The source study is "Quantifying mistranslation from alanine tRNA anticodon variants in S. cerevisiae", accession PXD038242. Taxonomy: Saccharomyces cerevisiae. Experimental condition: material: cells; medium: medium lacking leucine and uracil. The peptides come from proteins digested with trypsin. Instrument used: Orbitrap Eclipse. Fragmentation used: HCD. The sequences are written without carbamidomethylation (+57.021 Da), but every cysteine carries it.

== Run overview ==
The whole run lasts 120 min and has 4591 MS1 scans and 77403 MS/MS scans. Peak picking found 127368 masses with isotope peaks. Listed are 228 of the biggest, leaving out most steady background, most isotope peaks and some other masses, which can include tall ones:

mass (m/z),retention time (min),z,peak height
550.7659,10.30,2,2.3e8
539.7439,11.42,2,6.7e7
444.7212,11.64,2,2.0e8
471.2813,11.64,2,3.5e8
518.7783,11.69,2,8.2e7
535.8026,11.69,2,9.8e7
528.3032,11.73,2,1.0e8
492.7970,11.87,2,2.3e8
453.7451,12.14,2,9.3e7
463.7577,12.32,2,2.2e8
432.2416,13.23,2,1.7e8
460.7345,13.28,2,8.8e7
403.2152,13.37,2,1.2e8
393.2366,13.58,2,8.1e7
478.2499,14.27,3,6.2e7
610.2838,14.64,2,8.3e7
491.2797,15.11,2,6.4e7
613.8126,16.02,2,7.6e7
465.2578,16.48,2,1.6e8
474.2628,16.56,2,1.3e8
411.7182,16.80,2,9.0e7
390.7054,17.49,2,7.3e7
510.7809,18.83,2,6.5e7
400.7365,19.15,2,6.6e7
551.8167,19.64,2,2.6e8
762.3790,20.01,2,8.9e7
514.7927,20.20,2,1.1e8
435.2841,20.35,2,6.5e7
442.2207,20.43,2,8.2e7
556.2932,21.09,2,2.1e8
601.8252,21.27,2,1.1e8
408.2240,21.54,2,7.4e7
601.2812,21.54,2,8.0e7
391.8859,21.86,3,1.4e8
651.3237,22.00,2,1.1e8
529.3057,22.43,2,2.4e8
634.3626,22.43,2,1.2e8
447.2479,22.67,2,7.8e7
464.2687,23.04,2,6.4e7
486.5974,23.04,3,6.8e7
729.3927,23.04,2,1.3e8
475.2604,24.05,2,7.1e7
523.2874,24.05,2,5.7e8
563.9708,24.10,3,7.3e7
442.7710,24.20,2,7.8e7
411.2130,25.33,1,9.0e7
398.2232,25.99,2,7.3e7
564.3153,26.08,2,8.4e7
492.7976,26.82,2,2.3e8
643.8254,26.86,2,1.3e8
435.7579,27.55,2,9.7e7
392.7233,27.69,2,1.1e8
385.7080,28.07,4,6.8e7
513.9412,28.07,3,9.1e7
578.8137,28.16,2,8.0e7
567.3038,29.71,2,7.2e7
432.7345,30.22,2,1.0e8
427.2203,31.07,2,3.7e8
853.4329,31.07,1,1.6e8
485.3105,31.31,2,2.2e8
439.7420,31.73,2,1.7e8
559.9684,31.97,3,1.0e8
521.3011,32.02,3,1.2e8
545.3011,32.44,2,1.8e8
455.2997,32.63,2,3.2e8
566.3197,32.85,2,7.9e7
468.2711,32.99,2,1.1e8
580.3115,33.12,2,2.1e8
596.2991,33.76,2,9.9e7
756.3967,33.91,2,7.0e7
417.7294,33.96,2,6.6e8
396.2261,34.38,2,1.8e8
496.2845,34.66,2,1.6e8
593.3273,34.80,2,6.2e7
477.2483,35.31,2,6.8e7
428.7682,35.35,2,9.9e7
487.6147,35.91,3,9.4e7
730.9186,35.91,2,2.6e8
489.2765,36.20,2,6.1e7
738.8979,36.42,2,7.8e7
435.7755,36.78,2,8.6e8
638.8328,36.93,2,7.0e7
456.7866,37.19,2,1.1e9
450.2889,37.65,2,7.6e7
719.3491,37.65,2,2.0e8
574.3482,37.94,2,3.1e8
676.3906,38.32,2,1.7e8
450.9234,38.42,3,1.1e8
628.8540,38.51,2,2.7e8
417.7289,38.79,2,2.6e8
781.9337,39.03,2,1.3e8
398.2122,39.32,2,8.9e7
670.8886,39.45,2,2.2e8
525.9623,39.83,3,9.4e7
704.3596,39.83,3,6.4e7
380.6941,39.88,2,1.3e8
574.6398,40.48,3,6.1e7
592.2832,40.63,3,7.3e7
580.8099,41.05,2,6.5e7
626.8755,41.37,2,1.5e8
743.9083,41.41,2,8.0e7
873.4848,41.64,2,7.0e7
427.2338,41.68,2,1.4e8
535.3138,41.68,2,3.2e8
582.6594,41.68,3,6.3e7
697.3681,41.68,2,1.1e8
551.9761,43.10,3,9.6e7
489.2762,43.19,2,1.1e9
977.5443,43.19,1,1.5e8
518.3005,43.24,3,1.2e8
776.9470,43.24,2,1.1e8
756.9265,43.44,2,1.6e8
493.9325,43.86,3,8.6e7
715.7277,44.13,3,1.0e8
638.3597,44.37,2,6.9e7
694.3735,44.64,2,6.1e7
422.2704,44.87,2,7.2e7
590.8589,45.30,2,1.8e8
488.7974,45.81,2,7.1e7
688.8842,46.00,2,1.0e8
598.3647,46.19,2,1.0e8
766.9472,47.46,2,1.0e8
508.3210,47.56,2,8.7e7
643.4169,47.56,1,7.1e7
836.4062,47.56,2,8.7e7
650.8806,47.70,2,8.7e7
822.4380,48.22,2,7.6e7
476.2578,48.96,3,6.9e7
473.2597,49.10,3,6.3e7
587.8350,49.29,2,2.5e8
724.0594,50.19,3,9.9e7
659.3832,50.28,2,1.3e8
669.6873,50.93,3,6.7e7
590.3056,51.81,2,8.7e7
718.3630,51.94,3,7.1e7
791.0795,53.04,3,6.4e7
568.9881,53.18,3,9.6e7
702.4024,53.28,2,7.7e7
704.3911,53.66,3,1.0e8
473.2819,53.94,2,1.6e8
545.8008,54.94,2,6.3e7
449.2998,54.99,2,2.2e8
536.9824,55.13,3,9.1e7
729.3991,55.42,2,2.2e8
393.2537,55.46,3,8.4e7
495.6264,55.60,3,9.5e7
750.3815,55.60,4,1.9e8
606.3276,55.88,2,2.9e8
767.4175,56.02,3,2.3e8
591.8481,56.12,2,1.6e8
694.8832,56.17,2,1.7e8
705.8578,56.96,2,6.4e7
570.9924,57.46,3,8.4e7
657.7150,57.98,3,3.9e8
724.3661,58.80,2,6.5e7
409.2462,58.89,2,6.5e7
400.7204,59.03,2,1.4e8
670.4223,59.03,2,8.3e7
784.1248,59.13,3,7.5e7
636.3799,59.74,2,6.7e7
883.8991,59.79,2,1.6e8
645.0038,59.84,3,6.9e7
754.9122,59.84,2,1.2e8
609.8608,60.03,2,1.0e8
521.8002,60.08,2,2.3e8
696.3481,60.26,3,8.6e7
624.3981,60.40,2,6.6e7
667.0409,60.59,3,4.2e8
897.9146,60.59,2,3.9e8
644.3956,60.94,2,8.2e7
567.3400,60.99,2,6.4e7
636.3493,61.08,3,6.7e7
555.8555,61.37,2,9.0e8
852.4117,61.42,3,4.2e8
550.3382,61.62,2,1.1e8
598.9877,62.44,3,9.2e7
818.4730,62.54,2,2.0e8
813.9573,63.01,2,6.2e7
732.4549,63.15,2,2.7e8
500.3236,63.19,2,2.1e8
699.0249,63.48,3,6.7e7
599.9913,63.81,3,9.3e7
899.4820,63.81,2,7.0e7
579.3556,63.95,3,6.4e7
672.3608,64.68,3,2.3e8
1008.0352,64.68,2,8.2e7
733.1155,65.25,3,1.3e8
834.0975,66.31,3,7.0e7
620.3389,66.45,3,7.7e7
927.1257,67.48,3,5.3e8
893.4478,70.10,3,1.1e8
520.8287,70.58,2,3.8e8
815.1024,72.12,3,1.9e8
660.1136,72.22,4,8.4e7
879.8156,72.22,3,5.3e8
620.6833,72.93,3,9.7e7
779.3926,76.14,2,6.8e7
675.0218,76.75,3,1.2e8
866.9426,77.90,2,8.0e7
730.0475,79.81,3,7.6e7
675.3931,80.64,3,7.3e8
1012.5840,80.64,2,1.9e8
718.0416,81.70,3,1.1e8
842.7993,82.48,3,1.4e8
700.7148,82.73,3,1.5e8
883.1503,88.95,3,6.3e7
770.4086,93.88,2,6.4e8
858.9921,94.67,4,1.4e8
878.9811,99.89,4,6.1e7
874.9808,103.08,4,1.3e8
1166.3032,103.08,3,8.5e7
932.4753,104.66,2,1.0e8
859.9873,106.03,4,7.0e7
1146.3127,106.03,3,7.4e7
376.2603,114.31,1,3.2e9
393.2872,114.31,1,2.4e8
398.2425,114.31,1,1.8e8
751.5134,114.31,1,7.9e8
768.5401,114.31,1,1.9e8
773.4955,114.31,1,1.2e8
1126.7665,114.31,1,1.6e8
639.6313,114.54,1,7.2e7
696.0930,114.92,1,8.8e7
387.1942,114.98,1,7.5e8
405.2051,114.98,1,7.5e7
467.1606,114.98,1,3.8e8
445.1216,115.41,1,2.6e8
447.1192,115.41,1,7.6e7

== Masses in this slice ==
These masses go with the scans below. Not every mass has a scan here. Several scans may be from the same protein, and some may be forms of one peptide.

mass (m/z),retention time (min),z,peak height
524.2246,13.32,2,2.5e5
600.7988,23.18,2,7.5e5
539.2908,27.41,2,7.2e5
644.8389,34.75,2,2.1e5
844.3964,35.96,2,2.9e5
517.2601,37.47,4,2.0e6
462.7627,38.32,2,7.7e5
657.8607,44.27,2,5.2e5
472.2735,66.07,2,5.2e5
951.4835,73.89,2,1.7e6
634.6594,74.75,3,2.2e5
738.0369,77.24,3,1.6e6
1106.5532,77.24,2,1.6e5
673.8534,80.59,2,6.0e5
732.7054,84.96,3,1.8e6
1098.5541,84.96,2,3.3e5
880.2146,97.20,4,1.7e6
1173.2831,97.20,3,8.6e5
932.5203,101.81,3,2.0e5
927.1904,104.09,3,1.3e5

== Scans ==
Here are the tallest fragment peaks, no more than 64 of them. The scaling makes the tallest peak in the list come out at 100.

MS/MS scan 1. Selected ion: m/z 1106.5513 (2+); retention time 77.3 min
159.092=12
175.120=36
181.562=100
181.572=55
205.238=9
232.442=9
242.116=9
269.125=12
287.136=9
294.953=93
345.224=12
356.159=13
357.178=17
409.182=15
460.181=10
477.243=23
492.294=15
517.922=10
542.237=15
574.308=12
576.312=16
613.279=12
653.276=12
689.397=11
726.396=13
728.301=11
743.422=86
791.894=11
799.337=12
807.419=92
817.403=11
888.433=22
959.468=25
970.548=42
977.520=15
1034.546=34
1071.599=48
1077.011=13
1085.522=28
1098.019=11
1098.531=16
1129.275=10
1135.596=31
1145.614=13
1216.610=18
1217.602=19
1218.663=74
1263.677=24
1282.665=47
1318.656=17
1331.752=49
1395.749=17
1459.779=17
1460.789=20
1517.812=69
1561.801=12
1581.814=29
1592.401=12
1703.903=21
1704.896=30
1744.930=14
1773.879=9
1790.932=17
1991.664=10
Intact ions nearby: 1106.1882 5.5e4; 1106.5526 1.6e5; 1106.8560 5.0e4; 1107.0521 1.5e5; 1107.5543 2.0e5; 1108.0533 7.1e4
Marked peaks:
175.120 y1+
345.224 y2+
492.294 y3+
807.419 y6+
977.520 y7+
1034.546 y8+
1135.596 y9+
1282.665 y10+
1395.749 y11+
1581.814 y13+
287.136 b4+
743.422 y6-CH4SO+
970.548 y8-CH4SO+
1071.599 y9-CH4SO+
1218.663 y10-CH4SO+
1331.752 y11-CH4SO+
1460.789 y12-CH4SO+
1517.812 y13-CH4SO+
1703.903 y14-CH4SO+
1790.932 y15-CH4SO+
269.125 b4-H2O+
613.279 b7-H2O+
799.337 b9-H2O+
460.181 int SWGE
159.092 immonium W
1704.896 y14-CH4SO+ isotope
Best match: AAGSASWGELFTGK[Acetyl]PAM[Oxidation]FK[Acetyl]R [high, 90%]
Source protein: Low-affinity glucose transporter HXT3 (HXT3, P32466)

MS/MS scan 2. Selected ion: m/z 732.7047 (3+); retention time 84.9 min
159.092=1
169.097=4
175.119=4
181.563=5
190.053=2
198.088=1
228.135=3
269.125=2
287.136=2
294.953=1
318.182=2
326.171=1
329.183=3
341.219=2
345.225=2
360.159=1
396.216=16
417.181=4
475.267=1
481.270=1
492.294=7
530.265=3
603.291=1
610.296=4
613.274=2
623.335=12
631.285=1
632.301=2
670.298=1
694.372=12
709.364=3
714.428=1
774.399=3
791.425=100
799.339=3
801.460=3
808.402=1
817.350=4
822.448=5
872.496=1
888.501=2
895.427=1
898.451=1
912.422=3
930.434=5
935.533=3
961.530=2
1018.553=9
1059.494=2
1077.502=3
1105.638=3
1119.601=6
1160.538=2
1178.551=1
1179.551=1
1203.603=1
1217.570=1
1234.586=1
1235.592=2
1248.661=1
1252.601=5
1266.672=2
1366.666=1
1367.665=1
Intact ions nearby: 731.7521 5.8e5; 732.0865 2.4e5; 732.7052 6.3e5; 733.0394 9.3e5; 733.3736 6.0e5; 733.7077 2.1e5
Against scan 1, this peptide measures about 16.00 Da lighter. Recurring here: scan 1's b4+, y1+, y2+ and y3+. Moved by the same mass: scan 1's y6+ to 791.425, y7+ to 961.530, y8+ to 1018.553, y9+ to 1119.601, y10+ to 1266.672.
Marked peaks:
175.119 y1+
345.225 y2+
492.294 y3+
623.335 y4+
694.372 y5+
791.425 y6+
396.216 y6++
961.530 y7+
481.270 y7++
1018.553 y8+
1119.601 y9+
1266.672 y10+
287.136 b4+
631.285 b7+
817.350 b9+
930.434 b10+
1077.502 b11+
1178.551 b12+
475.267 y3-NH3+
774.399 y6-NH3+
1248.661 y10-H2O+
269.125 b4-H2O+
613.274 b7-H2O+
670.298 b8-H2O+
799.339 b9-H2O+
912.422 b10-H2O+
1059.494 b11-H2O+
1160.538 b12-H2O+
1217.570 b13-H2O+
603.291 a7+
169.097 int PA
228.135 int GK[Acetyl]
318.182 int FK[Acetyl]
329.183 int TGK[Acetyl]
159.092 immonium W
1179.551 b12+ isotope
Best match: AAGSASWGELFTGK[Acetyl]PAMFK[Acetyl]R [high, 90%]
Source protein: Low-affinity glucose transporter HXT3 (HXT3, P32466)

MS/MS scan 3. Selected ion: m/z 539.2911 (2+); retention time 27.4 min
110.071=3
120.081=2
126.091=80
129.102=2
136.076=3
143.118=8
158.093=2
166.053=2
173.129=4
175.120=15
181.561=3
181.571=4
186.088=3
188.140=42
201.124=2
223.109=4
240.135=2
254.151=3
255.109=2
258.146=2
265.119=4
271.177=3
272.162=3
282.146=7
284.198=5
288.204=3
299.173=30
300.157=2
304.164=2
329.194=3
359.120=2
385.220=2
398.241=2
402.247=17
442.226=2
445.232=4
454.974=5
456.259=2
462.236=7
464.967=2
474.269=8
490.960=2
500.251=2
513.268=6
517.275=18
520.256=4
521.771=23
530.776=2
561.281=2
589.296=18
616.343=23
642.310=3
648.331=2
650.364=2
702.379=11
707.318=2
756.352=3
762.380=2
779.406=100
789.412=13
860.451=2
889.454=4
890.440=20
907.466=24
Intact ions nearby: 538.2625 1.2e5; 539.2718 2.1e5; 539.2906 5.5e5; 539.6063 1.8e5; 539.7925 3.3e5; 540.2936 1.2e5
Marked peaks:
175.120 y1+
288.204 y2+
402.247 y3+
517.275 y4+
616.343 y5+
779.406 y6+
907.466 y7+
299.173 b2+
462.236 b3+
158.093 y1-NH3+
385.220 y3-NH3+
500.251 y4-NH3+
762.380 y6-NH3+
889.454 y7-H2O+
890.440 y7-NH3+
445.232 y7-H2O++
282.146 b2-NH3+
143.118 a1+
271.177 a2+
530.776 p-NH3++
126.091 immonium K(ac)-NH3
136.076 immonium Y
Best match: K[Acetyl]QYVDNIR [very high, 99%]
Source protein: ATP-dependent permease PDR12 (PDR12, Q02785)

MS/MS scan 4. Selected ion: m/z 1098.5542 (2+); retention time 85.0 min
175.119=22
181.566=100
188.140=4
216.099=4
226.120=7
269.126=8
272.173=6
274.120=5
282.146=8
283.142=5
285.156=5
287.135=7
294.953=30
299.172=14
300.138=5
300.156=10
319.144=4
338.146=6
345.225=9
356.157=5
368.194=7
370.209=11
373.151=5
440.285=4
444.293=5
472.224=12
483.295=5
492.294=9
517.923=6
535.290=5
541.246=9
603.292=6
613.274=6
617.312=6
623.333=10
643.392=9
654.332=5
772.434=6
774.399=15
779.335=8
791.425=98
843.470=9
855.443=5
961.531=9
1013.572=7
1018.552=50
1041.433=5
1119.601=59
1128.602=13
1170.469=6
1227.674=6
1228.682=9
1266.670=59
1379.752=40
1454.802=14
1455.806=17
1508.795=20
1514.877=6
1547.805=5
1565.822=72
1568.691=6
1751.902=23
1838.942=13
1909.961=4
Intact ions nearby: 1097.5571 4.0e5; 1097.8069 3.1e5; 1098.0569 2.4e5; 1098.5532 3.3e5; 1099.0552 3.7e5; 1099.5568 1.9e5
Same neutral mass as scan 2, at another charge and at about the same time. The peaks in common include scan 2's y2+, y3+, y4+, y6+, y7+, y8+, y9+ and y10+.
Marked peaks:
175.119 y1+
345.225 y2+
492.294 y3+
623.333 y4+
791.425 y6+
961.531 y7+
1018.552 y8+
1119.601 y9+
1266.670 y10+
1379.752 y11+
1508.795 y12+
1565.822 y13+
1751.902 y14+
1838.942 y15+
1909.961 y16+
287.135 b4+
774.399 y6-NH3+
1547.805 y13-H2O+
269.126 b4-H2O+
613.274 b7-H2O+
216.099 int AGS
274.120 int SW
282.146 int GEL-H2O
300.138 int PAM
300.156 int GEL
373.151 int WGE
617.312 int PAMFK[Acetyl]
Best match: AAGSASWGELFTGK[Acetyl]PAMFK[Acetyl]R [high, 90%]
Source protein: Low-affinity glucose transporter HXT3 (HXT3, P32466)

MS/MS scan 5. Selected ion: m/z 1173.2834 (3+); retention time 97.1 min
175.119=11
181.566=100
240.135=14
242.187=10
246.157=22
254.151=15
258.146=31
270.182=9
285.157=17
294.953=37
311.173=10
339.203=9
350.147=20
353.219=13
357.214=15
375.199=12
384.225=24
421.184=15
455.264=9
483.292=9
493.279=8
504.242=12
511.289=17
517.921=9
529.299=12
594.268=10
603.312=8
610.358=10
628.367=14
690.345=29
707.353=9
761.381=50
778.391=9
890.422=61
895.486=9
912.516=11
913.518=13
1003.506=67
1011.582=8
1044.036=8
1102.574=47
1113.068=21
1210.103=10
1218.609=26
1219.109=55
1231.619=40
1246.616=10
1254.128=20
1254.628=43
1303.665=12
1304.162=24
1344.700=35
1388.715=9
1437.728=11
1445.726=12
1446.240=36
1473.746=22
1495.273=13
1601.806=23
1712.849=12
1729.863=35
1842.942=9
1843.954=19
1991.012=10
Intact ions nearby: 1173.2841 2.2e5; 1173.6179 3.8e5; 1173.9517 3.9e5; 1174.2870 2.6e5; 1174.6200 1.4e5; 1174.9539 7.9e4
Marked peaks:
175.119 y1+
246.157 y2+
375.199 y3+
504.242 y4+
603.312 y5+
690.345 y6+
761.381 y7+
890.422 y8+
1003.506 y9+
1102.574 y10+
1231.619 y11+
1344.700 y12+
1473.746 y13+
1601.806 y14+
1729.863 y15+
1842.942 y16+
1044.036 y18++
1218.609 y21++
1254.128 y22++
1303.665 y23++
1388.715 y24++
1445.726 y25++
1495.273 y26++
529.299 b5+
628.367 b6+
912.516 b8+
1011.582 b9+
1712.849 y15-NH3+
1210.103 y21-NH3++
254.151 b3-H2O+
511.289 b5-H2O+
610.358 b6-H2O+
895.486 b8-NH3+
240.135 int SK[Acetyl]-H2O
242.187 int K[Acetyl]V-CO
258.146 int SK[Acetyl]
270.182 int K[Acetyl]V
285.157 int NK[Acetyl]
339.203 int SK[Acetyl]V-H2O
350.147 int PDH
357.214 int SK[Acetyl]V
384.225 int K[Acetyl]VN
421.184 int APDH
455.264 int NK[Acetyl]VA
483.292 int VNK[Acetyl]V
594.268 int PDHPF
707.353 int PDHPFI
1219.109 y21++ isotope
1254.628 y22++ isotope
1304.162 y23++ isotope
1446.240 y25++ isotope
1843.954 y16+ isotope
Best match: ASLSK[Acetyl]VNK[Acetyl]VAPDHPFIQQELEVIEASVEEAR [high, 90%]
Source protein: Low-affinity glucose transporter HXT3 (HXT3, P32466)

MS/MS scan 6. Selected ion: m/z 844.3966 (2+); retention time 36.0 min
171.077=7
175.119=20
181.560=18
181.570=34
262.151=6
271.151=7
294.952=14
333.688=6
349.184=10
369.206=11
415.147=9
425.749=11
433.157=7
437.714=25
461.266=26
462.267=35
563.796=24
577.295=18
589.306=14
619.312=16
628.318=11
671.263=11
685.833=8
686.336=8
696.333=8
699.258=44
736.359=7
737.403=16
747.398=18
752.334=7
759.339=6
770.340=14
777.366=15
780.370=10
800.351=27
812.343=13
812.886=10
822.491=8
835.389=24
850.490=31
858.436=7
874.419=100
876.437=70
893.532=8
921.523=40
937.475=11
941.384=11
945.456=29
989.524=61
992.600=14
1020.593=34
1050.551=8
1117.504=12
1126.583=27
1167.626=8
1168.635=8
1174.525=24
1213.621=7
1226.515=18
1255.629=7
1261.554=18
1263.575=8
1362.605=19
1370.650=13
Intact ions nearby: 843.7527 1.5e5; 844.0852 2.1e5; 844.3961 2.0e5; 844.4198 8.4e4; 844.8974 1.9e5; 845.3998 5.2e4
Marked peaks:
175.119 y1+
262.151 y2+
349.184 y3+
462.267 y4+
577.295 y5+
747.398 y6+
876.437 y7+
989.524 y8+
1126.583 y9+
563.796 y9++
1255.629 y10+
628.318 y10++
1370.650 y11+
685.833 y11++
736.359 y12++
433.157 b4+
699.258 b6+
812.343 b7+
941.384 b8+
1226.515 b10+
858.436 y7-H2O+
619.312 y10-H2O++
415.147 b4-H2O+
671.263 a6+
835.389 p-H2O++
686.336 y11++ isotope
Best match: [Acetyl]-SSTDEHIEK[Acetyl]DISSR [very high, 99%]
Source protein: ATP-dependent permease PDR12 (PDR12, Q02785)

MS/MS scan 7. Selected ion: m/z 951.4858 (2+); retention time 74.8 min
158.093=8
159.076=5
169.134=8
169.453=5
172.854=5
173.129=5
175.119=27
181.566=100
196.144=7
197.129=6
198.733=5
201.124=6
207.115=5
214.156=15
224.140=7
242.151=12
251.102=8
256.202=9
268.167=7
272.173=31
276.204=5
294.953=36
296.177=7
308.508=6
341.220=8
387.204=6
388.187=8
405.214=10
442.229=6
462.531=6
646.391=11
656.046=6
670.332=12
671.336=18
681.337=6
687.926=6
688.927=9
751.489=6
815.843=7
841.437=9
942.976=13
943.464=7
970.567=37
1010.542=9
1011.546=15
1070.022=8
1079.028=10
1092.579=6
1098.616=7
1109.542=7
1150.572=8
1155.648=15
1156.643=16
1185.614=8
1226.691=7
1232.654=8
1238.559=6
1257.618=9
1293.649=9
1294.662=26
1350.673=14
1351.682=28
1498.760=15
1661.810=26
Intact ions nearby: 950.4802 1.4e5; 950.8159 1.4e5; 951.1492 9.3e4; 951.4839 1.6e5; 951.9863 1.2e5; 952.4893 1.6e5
Marked peaks:
175.119 y1+
670.332 y5+
1010.542 y8+
1350.673 y12+
242.151 b2+
405.214 b3+
158.093 y1-NH3+
224.140 b2-H2O+
387.204 b3-H2O+
388.187 b3-NH3+
214.156 a2+
942.976 p-NH3++
341.220 int K[Acetyl]AV
Best match: QIYFGPADK[Acetyl]AVGYFQR [high, 90%]
Source protein: ATP-dependent permease PDR12 (PDR12, Q02785)

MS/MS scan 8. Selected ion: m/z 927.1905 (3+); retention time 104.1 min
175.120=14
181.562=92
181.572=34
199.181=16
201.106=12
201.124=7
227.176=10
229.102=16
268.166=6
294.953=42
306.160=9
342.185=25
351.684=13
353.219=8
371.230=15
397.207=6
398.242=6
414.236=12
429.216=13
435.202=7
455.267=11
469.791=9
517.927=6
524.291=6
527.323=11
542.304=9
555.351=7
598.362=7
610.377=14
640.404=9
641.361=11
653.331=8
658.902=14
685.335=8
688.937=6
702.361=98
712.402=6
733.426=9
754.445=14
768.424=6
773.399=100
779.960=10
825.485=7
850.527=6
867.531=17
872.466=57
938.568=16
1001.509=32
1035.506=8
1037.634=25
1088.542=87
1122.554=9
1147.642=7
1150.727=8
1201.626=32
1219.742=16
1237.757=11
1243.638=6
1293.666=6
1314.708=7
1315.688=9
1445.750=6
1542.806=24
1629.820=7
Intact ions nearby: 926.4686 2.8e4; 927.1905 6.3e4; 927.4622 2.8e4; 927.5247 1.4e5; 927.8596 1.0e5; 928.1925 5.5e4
Marked peaks:
175.120 y1+
306.160 y2+
435.202 y3+
702.361 y5+
351.684 y5++
773.399 y6+
872.466 y7+
1001.509 y8+
1088.542 y9+
1201.626 y10+
1314.708 y11+
1445.750 y12+
1542.806 y13+
227.176 b2+
371.230 b4+
640.404 b7+
754.445 b9+
867.531 b10+
938.568 b11+
1037.634 b12+
1150.727 b13+
1237.757 b14+
685.335 y5-NH3+
353.219 b4-H2O+
1219.742 b14-H2O+
199.181 a2+
201.106 int PM-CO
201.124 int IS
229.102 int PM
268.166 int PK[Acetyl]
342.185 int PML
397.207 int PK[Acetyl]E
429.216 int LSPM
455.267 int PMLI
542.304 int PMLIS
Best match: IISGLGVGGIAVLSPMLISEVAPK[Acetyl]EMR [very high, 99%]
Source protein: Low-affinity glucose transporter HXT3 (HXT3, P32466)

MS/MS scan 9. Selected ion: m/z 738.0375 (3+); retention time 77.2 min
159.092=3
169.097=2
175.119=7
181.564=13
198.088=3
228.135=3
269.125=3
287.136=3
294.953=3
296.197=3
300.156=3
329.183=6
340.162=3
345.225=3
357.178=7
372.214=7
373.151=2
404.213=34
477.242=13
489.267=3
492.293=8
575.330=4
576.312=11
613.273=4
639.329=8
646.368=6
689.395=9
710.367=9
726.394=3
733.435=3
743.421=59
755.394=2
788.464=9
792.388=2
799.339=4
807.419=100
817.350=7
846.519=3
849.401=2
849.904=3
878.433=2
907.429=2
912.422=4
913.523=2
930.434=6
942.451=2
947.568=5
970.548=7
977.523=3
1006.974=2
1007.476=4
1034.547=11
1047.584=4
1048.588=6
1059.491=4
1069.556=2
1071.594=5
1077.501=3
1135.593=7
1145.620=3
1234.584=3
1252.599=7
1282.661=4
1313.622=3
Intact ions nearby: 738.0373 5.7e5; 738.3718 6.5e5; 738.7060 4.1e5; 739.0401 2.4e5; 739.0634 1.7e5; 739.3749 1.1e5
The same neutral mass as scan 1, at another charge and at about the same time. Shared peaks include scan 1's y1+, y2+, y3+, y6+, y7+, y8+, y9+ and y10+.
Marked peaks:
175.119 y1+
345.225 y2+
492.293 y3+
639.329 y4+
710.367 y5+
807.419 y6+
404.213 y6++
977.523 y7+
489.267 y7++
1034.547 y8+
1135.593 y9+
1282.661 y10+
287.136 b4+
817.350 b9+
930.434 b10+
1077.501 b11+
575.330 y4-CH4SO+
646.368 y5-CH4SO+
743.421 y6-CH4SO+
372.214 y6-CH4SO++
913.523 y7-CH4SO+
970.548 y8-CH4SO+
1071.594 y9-CH4SO+
269.125 b4-H2O+
340.162 b5-H2O+
613.273 b7-H2O+
799.339 b9-H2O+
912.422 b10-H2O+
1059.491 b11-H2O+
169.097 int PA
228.135 int GK[Acetyl]
300.156 int GEL
329.183 int TGK[Acetyl]
373.151 int WGE
159.092 immonium W
Best match: AAGSASWGELFTGK[Acetyl]PAM[Oxidation]FK[Acetyl]R [high, 90%]
Source protein: Low-affinity glucose transporter HXT3 (HXT3, P32466)

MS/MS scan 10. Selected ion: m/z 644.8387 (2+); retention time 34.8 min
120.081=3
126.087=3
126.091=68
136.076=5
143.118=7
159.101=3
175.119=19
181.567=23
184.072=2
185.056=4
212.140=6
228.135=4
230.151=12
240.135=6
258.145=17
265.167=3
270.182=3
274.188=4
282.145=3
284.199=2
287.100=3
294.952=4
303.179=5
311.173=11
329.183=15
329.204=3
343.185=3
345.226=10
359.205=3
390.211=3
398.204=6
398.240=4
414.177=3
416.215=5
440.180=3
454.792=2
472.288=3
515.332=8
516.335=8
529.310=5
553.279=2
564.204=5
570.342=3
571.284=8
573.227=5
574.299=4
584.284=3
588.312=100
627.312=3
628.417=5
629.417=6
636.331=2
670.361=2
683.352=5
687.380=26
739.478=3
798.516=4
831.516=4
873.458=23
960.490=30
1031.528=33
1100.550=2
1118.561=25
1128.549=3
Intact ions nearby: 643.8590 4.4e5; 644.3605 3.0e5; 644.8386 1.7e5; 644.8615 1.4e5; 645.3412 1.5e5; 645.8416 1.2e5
Marked peaks:
175.119 y1+
303.179 y2+
390.211 y3+
588.312 y5+
687.380 y6+
873.458 y7+
960.490 y8+
1031.528 y9+
1118.561 y10+
258.145 b2+
329.183 b3+
416.215 b4+
571.284 y5-NH3+
1100.550 y10-H2O+
240.135 b2-H2O+
311.173 b3-H2O+
398.204 b4-H2O+
584.284 b5-H2O+
683.352 b6-H2O+
143.118 a1+
230.151 a2+
126.091 immonium K(ac)-NH3
Best match: K[Acetyl]SASWVPTSQR [very high, 99%]
Source protein: Low-affinity glucose transporter HXT3 (HXT3, P32466)

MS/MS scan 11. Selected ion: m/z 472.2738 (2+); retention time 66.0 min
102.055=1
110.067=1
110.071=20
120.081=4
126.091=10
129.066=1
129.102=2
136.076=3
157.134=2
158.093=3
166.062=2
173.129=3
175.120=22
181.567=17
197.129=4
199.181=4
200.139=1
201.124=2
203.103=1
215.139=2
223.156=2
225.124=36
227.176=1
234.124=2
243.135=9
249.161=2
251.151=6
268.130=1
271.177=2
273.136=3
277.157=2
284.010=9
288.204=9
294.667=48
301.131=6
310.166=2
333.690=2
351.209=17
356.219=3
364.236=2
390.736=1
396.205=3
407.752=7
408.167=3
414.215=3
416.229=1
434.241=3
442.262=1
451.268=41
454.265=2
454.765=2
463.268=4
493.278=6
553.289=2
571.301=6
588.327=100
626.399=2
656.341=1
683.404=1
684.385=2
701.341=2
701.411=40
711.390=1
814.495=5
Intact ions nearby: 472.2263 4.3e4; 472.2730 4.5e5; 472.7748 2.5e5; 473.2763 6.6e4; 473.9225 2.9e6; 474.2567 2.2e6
Marked peaks:
175.120 y1+
288.204 y2+
451.268 y3+
588.327 y4+
294.667 y4++
701.411 y5+
351.209 y5++
814.495 y6+
407.752 y6++
243.135 b2+
356.219 b3+
493.278 b4+
656.341 b5+
158.093 y1-NH3+
271.177 y2-NH3+
434.241 y3-NH3+
571.301 y4-NH3+
684.385 y5-NH3+
225.124 b2-H2O+
102.055 a1+
215.139 a2+
463.268 p-H2O++
199.181 int LL-CO
223.156 int LH-CO
227.176 int LL
249.161 int YL-CO
251.151 int LH
273.136 int HY-CO
277.157 int YL
301.131 int HY
364.236 int LLH
414.215 int LHY
110.071 immonium H
136.076 immonium Y
Best match: [Acetyl]-SLLHYLR [high, 90%]
Source protein: ATP-dependent permease PDR12 (PDR12, Q02785)

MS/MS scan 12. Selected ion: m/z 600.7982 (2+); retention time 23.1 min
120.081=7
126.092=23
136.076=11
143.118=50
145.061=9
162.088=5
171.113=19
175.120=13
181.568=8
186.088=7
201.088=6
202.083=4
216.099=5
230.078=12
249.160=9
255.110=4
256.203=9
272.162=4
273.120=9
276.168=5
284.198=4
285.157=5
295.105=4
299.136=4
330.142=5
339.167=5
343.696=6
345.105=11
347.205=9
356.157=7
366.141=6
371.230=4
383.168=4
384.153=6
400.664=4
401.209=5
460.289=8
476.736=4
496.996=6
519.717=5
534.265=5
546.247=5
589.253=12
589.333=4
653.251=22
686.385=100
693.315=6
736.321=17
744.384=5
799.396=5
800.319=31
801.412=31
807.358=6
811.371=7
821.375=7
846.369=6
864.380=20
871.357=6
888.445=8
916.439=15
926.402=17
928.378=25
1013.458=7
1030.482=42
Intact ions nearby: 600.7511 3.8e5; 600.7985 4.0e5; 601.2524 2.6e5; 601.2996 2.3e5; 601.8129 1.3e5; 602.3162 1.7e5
Marked peaks:
175.120 y1+
276.168 y2+
347.205 y3+
460.289 y4+
589.333 y5+
686.385 y6+
343.696 y6++
801.412 y7+
401.209 y7++
916.439 y8+
1030.482 y9+
171.113 b2+
285.157 b3+
1013.458 y9-NH3+
143.118 a2+
202.083 int ND-CO
230.078 int ND
345.105 int NDD
Best match: AVNDDPELATR [very high, 99%]
Source protein: ATP-dependent permease PDR12 (PDR12, Q02785)

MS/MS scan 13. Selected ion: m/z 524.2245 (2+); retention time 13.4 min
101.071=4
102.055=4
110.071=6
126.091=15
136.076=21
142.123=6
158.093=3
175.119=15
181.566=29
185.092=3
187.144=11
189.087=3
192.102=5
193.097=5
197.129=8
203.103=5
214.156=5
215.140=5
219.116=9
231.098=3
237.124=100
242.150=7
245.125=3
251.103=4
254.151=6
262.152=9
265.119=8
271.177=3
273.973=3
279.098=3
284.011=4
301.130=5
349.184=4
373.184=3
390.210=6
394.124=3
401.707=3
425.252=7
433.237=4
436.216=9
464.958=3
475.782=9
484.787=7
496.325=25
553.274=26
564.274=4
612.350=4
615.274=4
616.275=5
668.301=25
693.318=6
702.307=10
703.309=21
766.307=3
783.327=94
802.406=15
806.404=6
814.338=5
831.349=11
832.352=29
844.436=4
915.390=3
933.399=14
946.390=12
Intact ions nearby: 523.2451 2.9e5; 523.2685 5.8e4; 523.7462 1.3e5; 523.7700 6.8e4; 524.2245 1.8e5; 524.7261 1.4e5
Marked peaks:
175.119 y1+
262.152 y2+
390.210 y3+
553.274 y4+
668.301 y5+
783.327 y6+
946.390 y7+
265.119 b2+
158.093 y1-NH3+
245.125 y2-NH3+
373.184 y3-NH3+
766.307 y6-NH3+
237.124 a2+
251.103 int YD-CO
279.098 int YD
394.124 int YDD
101.071 immonium Q
136.076 immonium Y
Best match: TYDDYQSR [very high, 99%]
Source protein: ATP-dependent permease PDR12 (PDR12, Q02785)

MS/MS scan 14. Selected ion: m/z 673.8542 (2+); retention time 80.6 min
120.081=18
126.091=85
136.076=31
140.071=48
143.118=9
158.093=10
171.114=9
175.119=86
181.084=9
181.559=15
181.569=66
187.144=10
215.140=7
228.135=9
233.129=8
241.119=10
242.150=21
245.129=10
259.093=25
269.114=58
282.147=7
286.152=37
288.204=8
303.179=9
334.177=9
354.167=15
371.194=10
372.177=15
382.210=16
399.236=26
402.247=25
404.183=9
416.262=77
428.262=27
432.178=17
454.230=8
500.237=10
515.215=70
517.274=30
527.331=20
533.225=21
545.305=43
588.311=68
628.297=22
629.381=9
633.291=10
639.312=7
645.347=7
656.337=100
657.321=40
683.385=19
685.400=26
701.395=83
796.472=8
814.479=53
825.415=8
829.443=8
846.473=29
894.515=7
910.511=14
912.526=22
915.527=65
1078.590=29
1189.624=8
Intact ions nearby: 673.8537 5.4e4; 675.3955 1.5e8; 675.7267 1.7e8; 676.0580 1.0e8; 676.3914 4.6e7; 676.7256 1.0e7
Marked peaks:
175.119 y1+
288.204 y2+
402.247 y3+
517.274 y4+
588.311 y5+
701.395 y6+
814.479 y7+
915.527 y8+
1078.590 y9+
140.071 b1+
269.114 b2+
432.178 b3+
533.225 b4+
158.093 y1-NH3+
683.385 y6-H2O+
796.472 y7-H2O+
1189.624 y10-H2O+
515.215 b4-H2O+
628.297 b5-H2O+
241.119 a2+
404.183 a3+
187.144 int TL-CO
215.140 int TL
228.135 int NI
136.076 immonium Y
Best match: [Acetyl]-PEYTLLADNIR [very high, 99%]
Source protein: Polyamine transporter TPO5 (TPO5, P36029)

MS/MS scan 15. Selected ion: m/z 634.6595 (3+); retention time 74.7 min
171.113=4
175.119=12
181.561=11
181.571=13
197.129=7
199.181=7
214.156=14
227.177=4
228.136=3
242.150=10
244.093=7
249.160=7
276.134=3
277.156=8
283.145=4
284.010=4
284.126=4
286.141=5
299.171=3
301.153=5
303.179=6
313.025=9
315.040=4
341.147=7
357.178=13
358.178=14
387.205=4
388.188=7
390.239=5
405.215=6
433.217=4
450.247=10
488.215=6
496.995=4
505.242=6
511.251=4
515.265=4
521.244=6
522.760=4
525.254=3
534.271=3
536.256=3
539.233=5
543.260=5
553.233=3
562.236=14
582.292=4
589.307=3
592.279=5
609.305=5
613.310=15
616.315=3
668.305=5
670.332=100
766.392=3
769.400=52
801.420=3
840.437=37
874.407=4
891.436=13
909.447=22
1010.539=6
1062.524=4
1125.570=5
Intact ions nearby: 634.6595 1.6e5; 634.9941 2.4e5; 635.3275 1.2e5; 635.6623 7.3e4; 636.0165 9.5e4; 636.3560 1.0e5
The same neutral mass as scan 7, in a different charge state and at about the same time. Recurring here: scan 7's b2+, b3+, y1+, y5+ and y8+.
Marked peaks:
175.119 y1+
303.179 y2+
450.247 y3+
613.310 y4+
670.332 y5+
769.400 y6+
840.437 y7+
1010.539 y8+
1125.570 y9+
242.150 b2+
405.215 b3+
609.305 b5+
1062.524 b9+
433.217 y3-NH3+
387.205 b3-H2O+
388.188 b3-NH3+
534.271 b4-H2O+
592.279 b5-NH3+
874.407 b8-H2O+
522.760 b9-H2O++
214.156 a2+
171.113 int AV
228.136 int AVG
249.160 int IY-CO
276.134 int FQ
277.156 int IY
284.126 int PAD
286.141 int DK[Acetyl]
341.147 int GPAD
357.178 int ADK[Acetyl]
Best match: QIYFGPADK[Acetyl]AVGYFQR [very high, 99%]
Source protein: ATP-dependent permease PDR12 (PDR12, Q02785)

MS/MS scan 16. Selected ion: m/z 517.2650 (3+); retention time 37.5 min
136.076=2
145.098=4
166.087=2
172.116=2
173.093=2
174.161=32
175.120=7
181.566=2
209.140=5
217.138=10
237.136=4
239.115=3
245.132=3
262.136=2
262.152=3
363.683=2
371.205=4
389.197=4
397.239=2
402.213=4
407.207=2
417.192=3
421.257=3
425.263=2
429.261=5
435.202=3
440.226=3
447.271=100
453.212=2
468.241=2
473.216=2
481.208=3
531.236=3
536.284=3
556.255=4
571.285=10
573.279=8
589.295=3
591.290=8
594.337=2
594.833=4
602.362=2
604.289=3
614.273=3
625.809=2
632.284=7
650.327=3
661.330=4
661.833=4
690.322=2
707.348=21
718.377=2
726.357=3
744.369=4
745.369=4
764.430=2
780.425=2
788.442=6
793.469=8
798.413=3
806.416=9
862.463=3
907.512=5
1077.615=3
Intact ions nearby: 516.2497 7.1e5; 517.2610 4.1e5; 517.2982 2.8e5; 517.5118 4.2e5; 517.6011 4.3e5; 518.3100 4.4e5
Marked peaks:
175.120 y1+
421.257 y3+
536.284 y4+
650.327 y5+
707.348 y6+
806.416 y7+
239.115 b2+
473.216 b4+
744.369 b6+
690.322 y6-NH3+
556.255 b5-H2O+
726.357 b6-H2O+
363.683 b6-H2O++
136.076 immonium Y
Best match: HTYATK[Acetyl]VGNDFVR [very high, 99%]
Source protein: ATP-dependent permease PDR12 (PDR12, Q02785)

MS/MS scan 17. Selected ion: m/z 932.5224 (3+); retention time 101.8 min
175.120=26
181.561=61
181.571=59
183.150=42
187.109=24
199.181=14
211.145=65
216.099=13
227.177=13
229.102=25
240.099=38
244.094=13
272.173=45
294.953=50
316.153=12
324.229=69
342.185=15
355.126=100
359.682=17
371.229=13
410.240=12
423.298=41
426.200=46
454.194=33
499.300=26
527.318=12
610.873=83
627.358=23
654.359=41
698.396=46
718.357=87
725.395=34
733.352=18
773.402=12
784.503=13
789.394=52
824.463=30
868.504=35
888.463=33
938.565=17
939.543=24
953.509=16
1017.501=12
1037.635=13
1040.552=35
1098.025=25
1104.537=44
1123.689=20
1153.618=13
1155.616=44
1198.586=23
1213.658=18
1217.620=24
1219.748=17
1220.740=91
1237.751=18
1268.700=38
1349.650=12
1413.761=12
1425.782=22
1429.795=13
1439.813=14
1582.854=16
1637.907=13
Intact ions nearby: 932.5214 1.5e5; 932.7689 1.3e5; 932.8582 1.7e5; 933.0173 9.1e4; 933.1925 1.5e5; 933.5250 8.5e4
Against scan 8, this peptide measures about 16.00 Da heavier. The peaks in common include scan 8's b2+, b4+, b11+, b12+, b14+ and y1+. Moved by the same mass, divided by the ion's charge: scan 8's y5+ to 718.357, y5++ to 359.682, y6+ to 789.394, y7+ to 888.463, y8+ to 1017.501.
Marked peaks:
175.120 y1+
718.357 y5+
359.682 y5++
789.394 y6+
888.463 y7+
1017.501 y8+
1104.537 y9+
1217.620 y10+
227.177 b2+
371.229 b4+
938.565 b11+
1037.635 b12+
1237.751 b14+
654.359 y5-CH4SO+
725.395 y6-CH4SO+
824.463 y7-CH4SO+
953.509 y8-CH4SO+
1153.618 y10-CH4SO+
1219.748 b14-H2O+
199.181 a2+
316.153 int SEV
342.185 int PML
Best match: IISGLGVGGIAVLSPMLISEVAPK[Acetyl]EM[Oxidation]R [high, 90%]
Source protein: Low-affinity glucose transporter HXT3 (HXT3, P32466)

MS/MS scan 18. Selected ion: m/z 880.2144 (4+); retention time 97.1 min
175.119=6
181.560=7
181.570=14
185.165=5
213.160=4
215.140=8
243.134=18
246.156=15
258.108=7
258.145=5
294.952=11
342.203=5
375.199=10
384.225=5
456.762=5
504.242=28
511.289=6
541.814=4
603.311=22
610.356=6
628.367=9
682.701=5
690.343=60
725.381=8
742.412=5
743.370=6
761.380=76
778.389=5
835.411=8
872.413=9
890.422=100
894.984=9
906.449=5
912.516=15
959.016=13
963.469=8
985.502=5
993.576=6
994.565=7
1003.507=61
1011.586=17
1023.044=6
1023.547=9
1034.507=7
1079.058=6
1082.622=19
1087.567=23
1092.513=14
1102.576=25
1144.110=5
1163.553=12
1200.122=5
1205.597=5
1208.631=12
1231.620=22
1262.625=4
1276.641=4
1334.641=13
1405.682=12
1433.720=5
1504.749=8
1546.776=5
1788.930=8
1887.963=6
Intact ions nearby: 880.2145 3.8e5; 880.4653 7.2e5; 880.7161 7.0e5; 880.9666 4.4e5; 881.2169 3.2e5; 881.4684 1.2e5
Same neutral mass and time as scan 5, whose y4+, y5+, y6+, y7+, y8+, y9+, y10+ and y11+ recur. So it is probably the same peptide, though this scan can't settle it alone.
Marked peaks: none
Best match: none found

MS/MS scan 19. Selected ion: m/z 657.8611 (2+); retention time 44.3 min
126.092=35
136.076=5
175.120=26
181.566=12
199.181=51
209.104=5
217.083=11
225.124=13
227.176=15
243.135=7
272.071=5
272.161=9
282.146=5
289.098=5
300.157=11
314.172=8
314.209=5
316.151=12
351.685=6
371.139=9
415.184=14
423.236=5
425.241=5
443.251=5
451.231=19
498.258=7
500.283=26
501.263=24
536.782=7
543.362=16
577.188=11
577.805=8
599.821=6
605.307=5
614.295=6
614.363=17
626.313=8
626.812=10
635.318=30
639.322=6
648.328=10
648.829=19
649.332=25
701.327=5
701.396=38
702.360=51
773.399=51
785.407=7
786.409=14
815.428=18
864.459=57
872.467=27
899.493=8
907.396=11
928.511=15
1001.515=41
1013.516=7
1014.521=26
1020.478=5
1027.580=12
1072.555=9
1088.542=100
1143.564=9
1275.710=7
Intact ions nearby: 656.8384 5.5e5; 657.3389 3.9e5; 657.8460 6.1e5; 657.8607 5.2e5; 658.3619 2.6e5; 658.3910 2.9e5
Against scan 8, this peptide measures about 1464.84 Da lighter. The peaks in common include that scan's b2+, y1+, y5+, y5++, y6+, y7+, y8+ and y9+.
Marked peaks:
175.120 y1+
605.307 y4+
702.360 y5+
351.685 y5++
773.399 y6+
872.467 y7+
1001.515 y8+
501.263 y8++
1088.542 y9+
227.176 b2+
314.209 b3+
443.251 b4+
425.241 b4-H2O+
199.181 a2+
217.083 int SE
272.161 int K[Acetyl]E-CO
282.146 int K[Acetyl]E-H2O
300.157 int K[Acetyl]E
316.151 int SEV
126.092 immonium K(ac)-NH3
Best match: LISEVAPK[Acetyl]EMR [very high, 99%]
Source protein: Low-affinity glucose transporter HXT3 (HXT3, P32466)

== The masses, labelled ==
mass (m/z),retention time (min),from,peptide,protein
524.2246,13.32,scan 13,TYDDYQSR,PDR12
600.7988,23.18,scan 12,AVNDDPELATR,PDR12
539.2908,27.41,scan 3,K[Acetyl]QYVDNIR,PDR12
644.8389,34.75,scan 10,K[Acetyl]SASWVPTSQR,HXT3
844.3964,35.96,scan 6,[Acetyl]-SSTDEHIEK[Acetyl]DISSR,PDR12
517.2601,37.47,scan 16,HTYATK[Acetyl]VGNDFVR,PDR12
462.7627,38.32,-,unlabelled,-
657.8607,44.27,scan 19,LISEVAPK[Acetyl]EMR,HXT3
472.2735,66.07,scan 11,[Acetyl]-SLLHYLR,PDR12
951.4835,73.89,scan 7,QIYFGPADK[Acetyl]AVGYFQR,PDR12
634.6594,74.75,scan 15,QIYFGPADK[Acetyl]AVGYFQR,PDR12
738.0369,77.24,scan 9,AAGSASWGELFTGK[Acetyl]PAM[Oxidation]FK[Acetyl]R,HXT3
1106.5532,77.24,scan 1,AAGSASWGELFTGK[Acetyl]PAM[Oxidation]FK[Acetyl]R,HXT3
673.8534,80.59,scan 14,[Acetyl]-PEYTLLADNIR,TPO5
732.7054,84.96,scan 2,AAGSASWGELFTGK[Acetyl]PAMFK[Acetyl]R,HXT3
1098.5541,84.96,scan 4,AAGSASWGELFTGK[Acetyl]PAMFK[Acetyl]R,HXT3
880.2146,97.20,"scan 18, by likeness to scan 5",ASLSK[Acetyl]VNK[Acetyl]VAPDHPFIQQELEVIEASVEEAR,HXT3
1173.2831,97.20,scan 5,ASLSK[Acetyl]VNK[Acetyl]VAPDHPFIQQELEVIEASVEEAR,HXT3
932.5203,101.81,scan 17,IISGLGVGGIAVLSPMLISEVAPK[Acetyl]EM[Oxidation]R,HXT3
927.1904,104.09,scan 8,IISGLGVGGIAVLSPMLISEVAPK[Acetyl]EMR,HXT3

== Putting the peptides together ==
- Scans 1, 2, 4, 5, 8, 9, 10, 17 and 19: 5 peptides of Low-affinity glucose transporter HXT3 (HXT3, P32466). These scans cover residues 172-198, 271-321 and 533-543 of its 567 residues.
- Scans 3, 6, 7, 11, 12, 13, 15 and 16: 7 peptides of ATP-dependent permease PDR12 (PDR12, Q02785). These scans cover residues 2-15, 93-99, 264-271, 282-294, 375-390, 450-457 and 1142-1152 of its 1511 residues.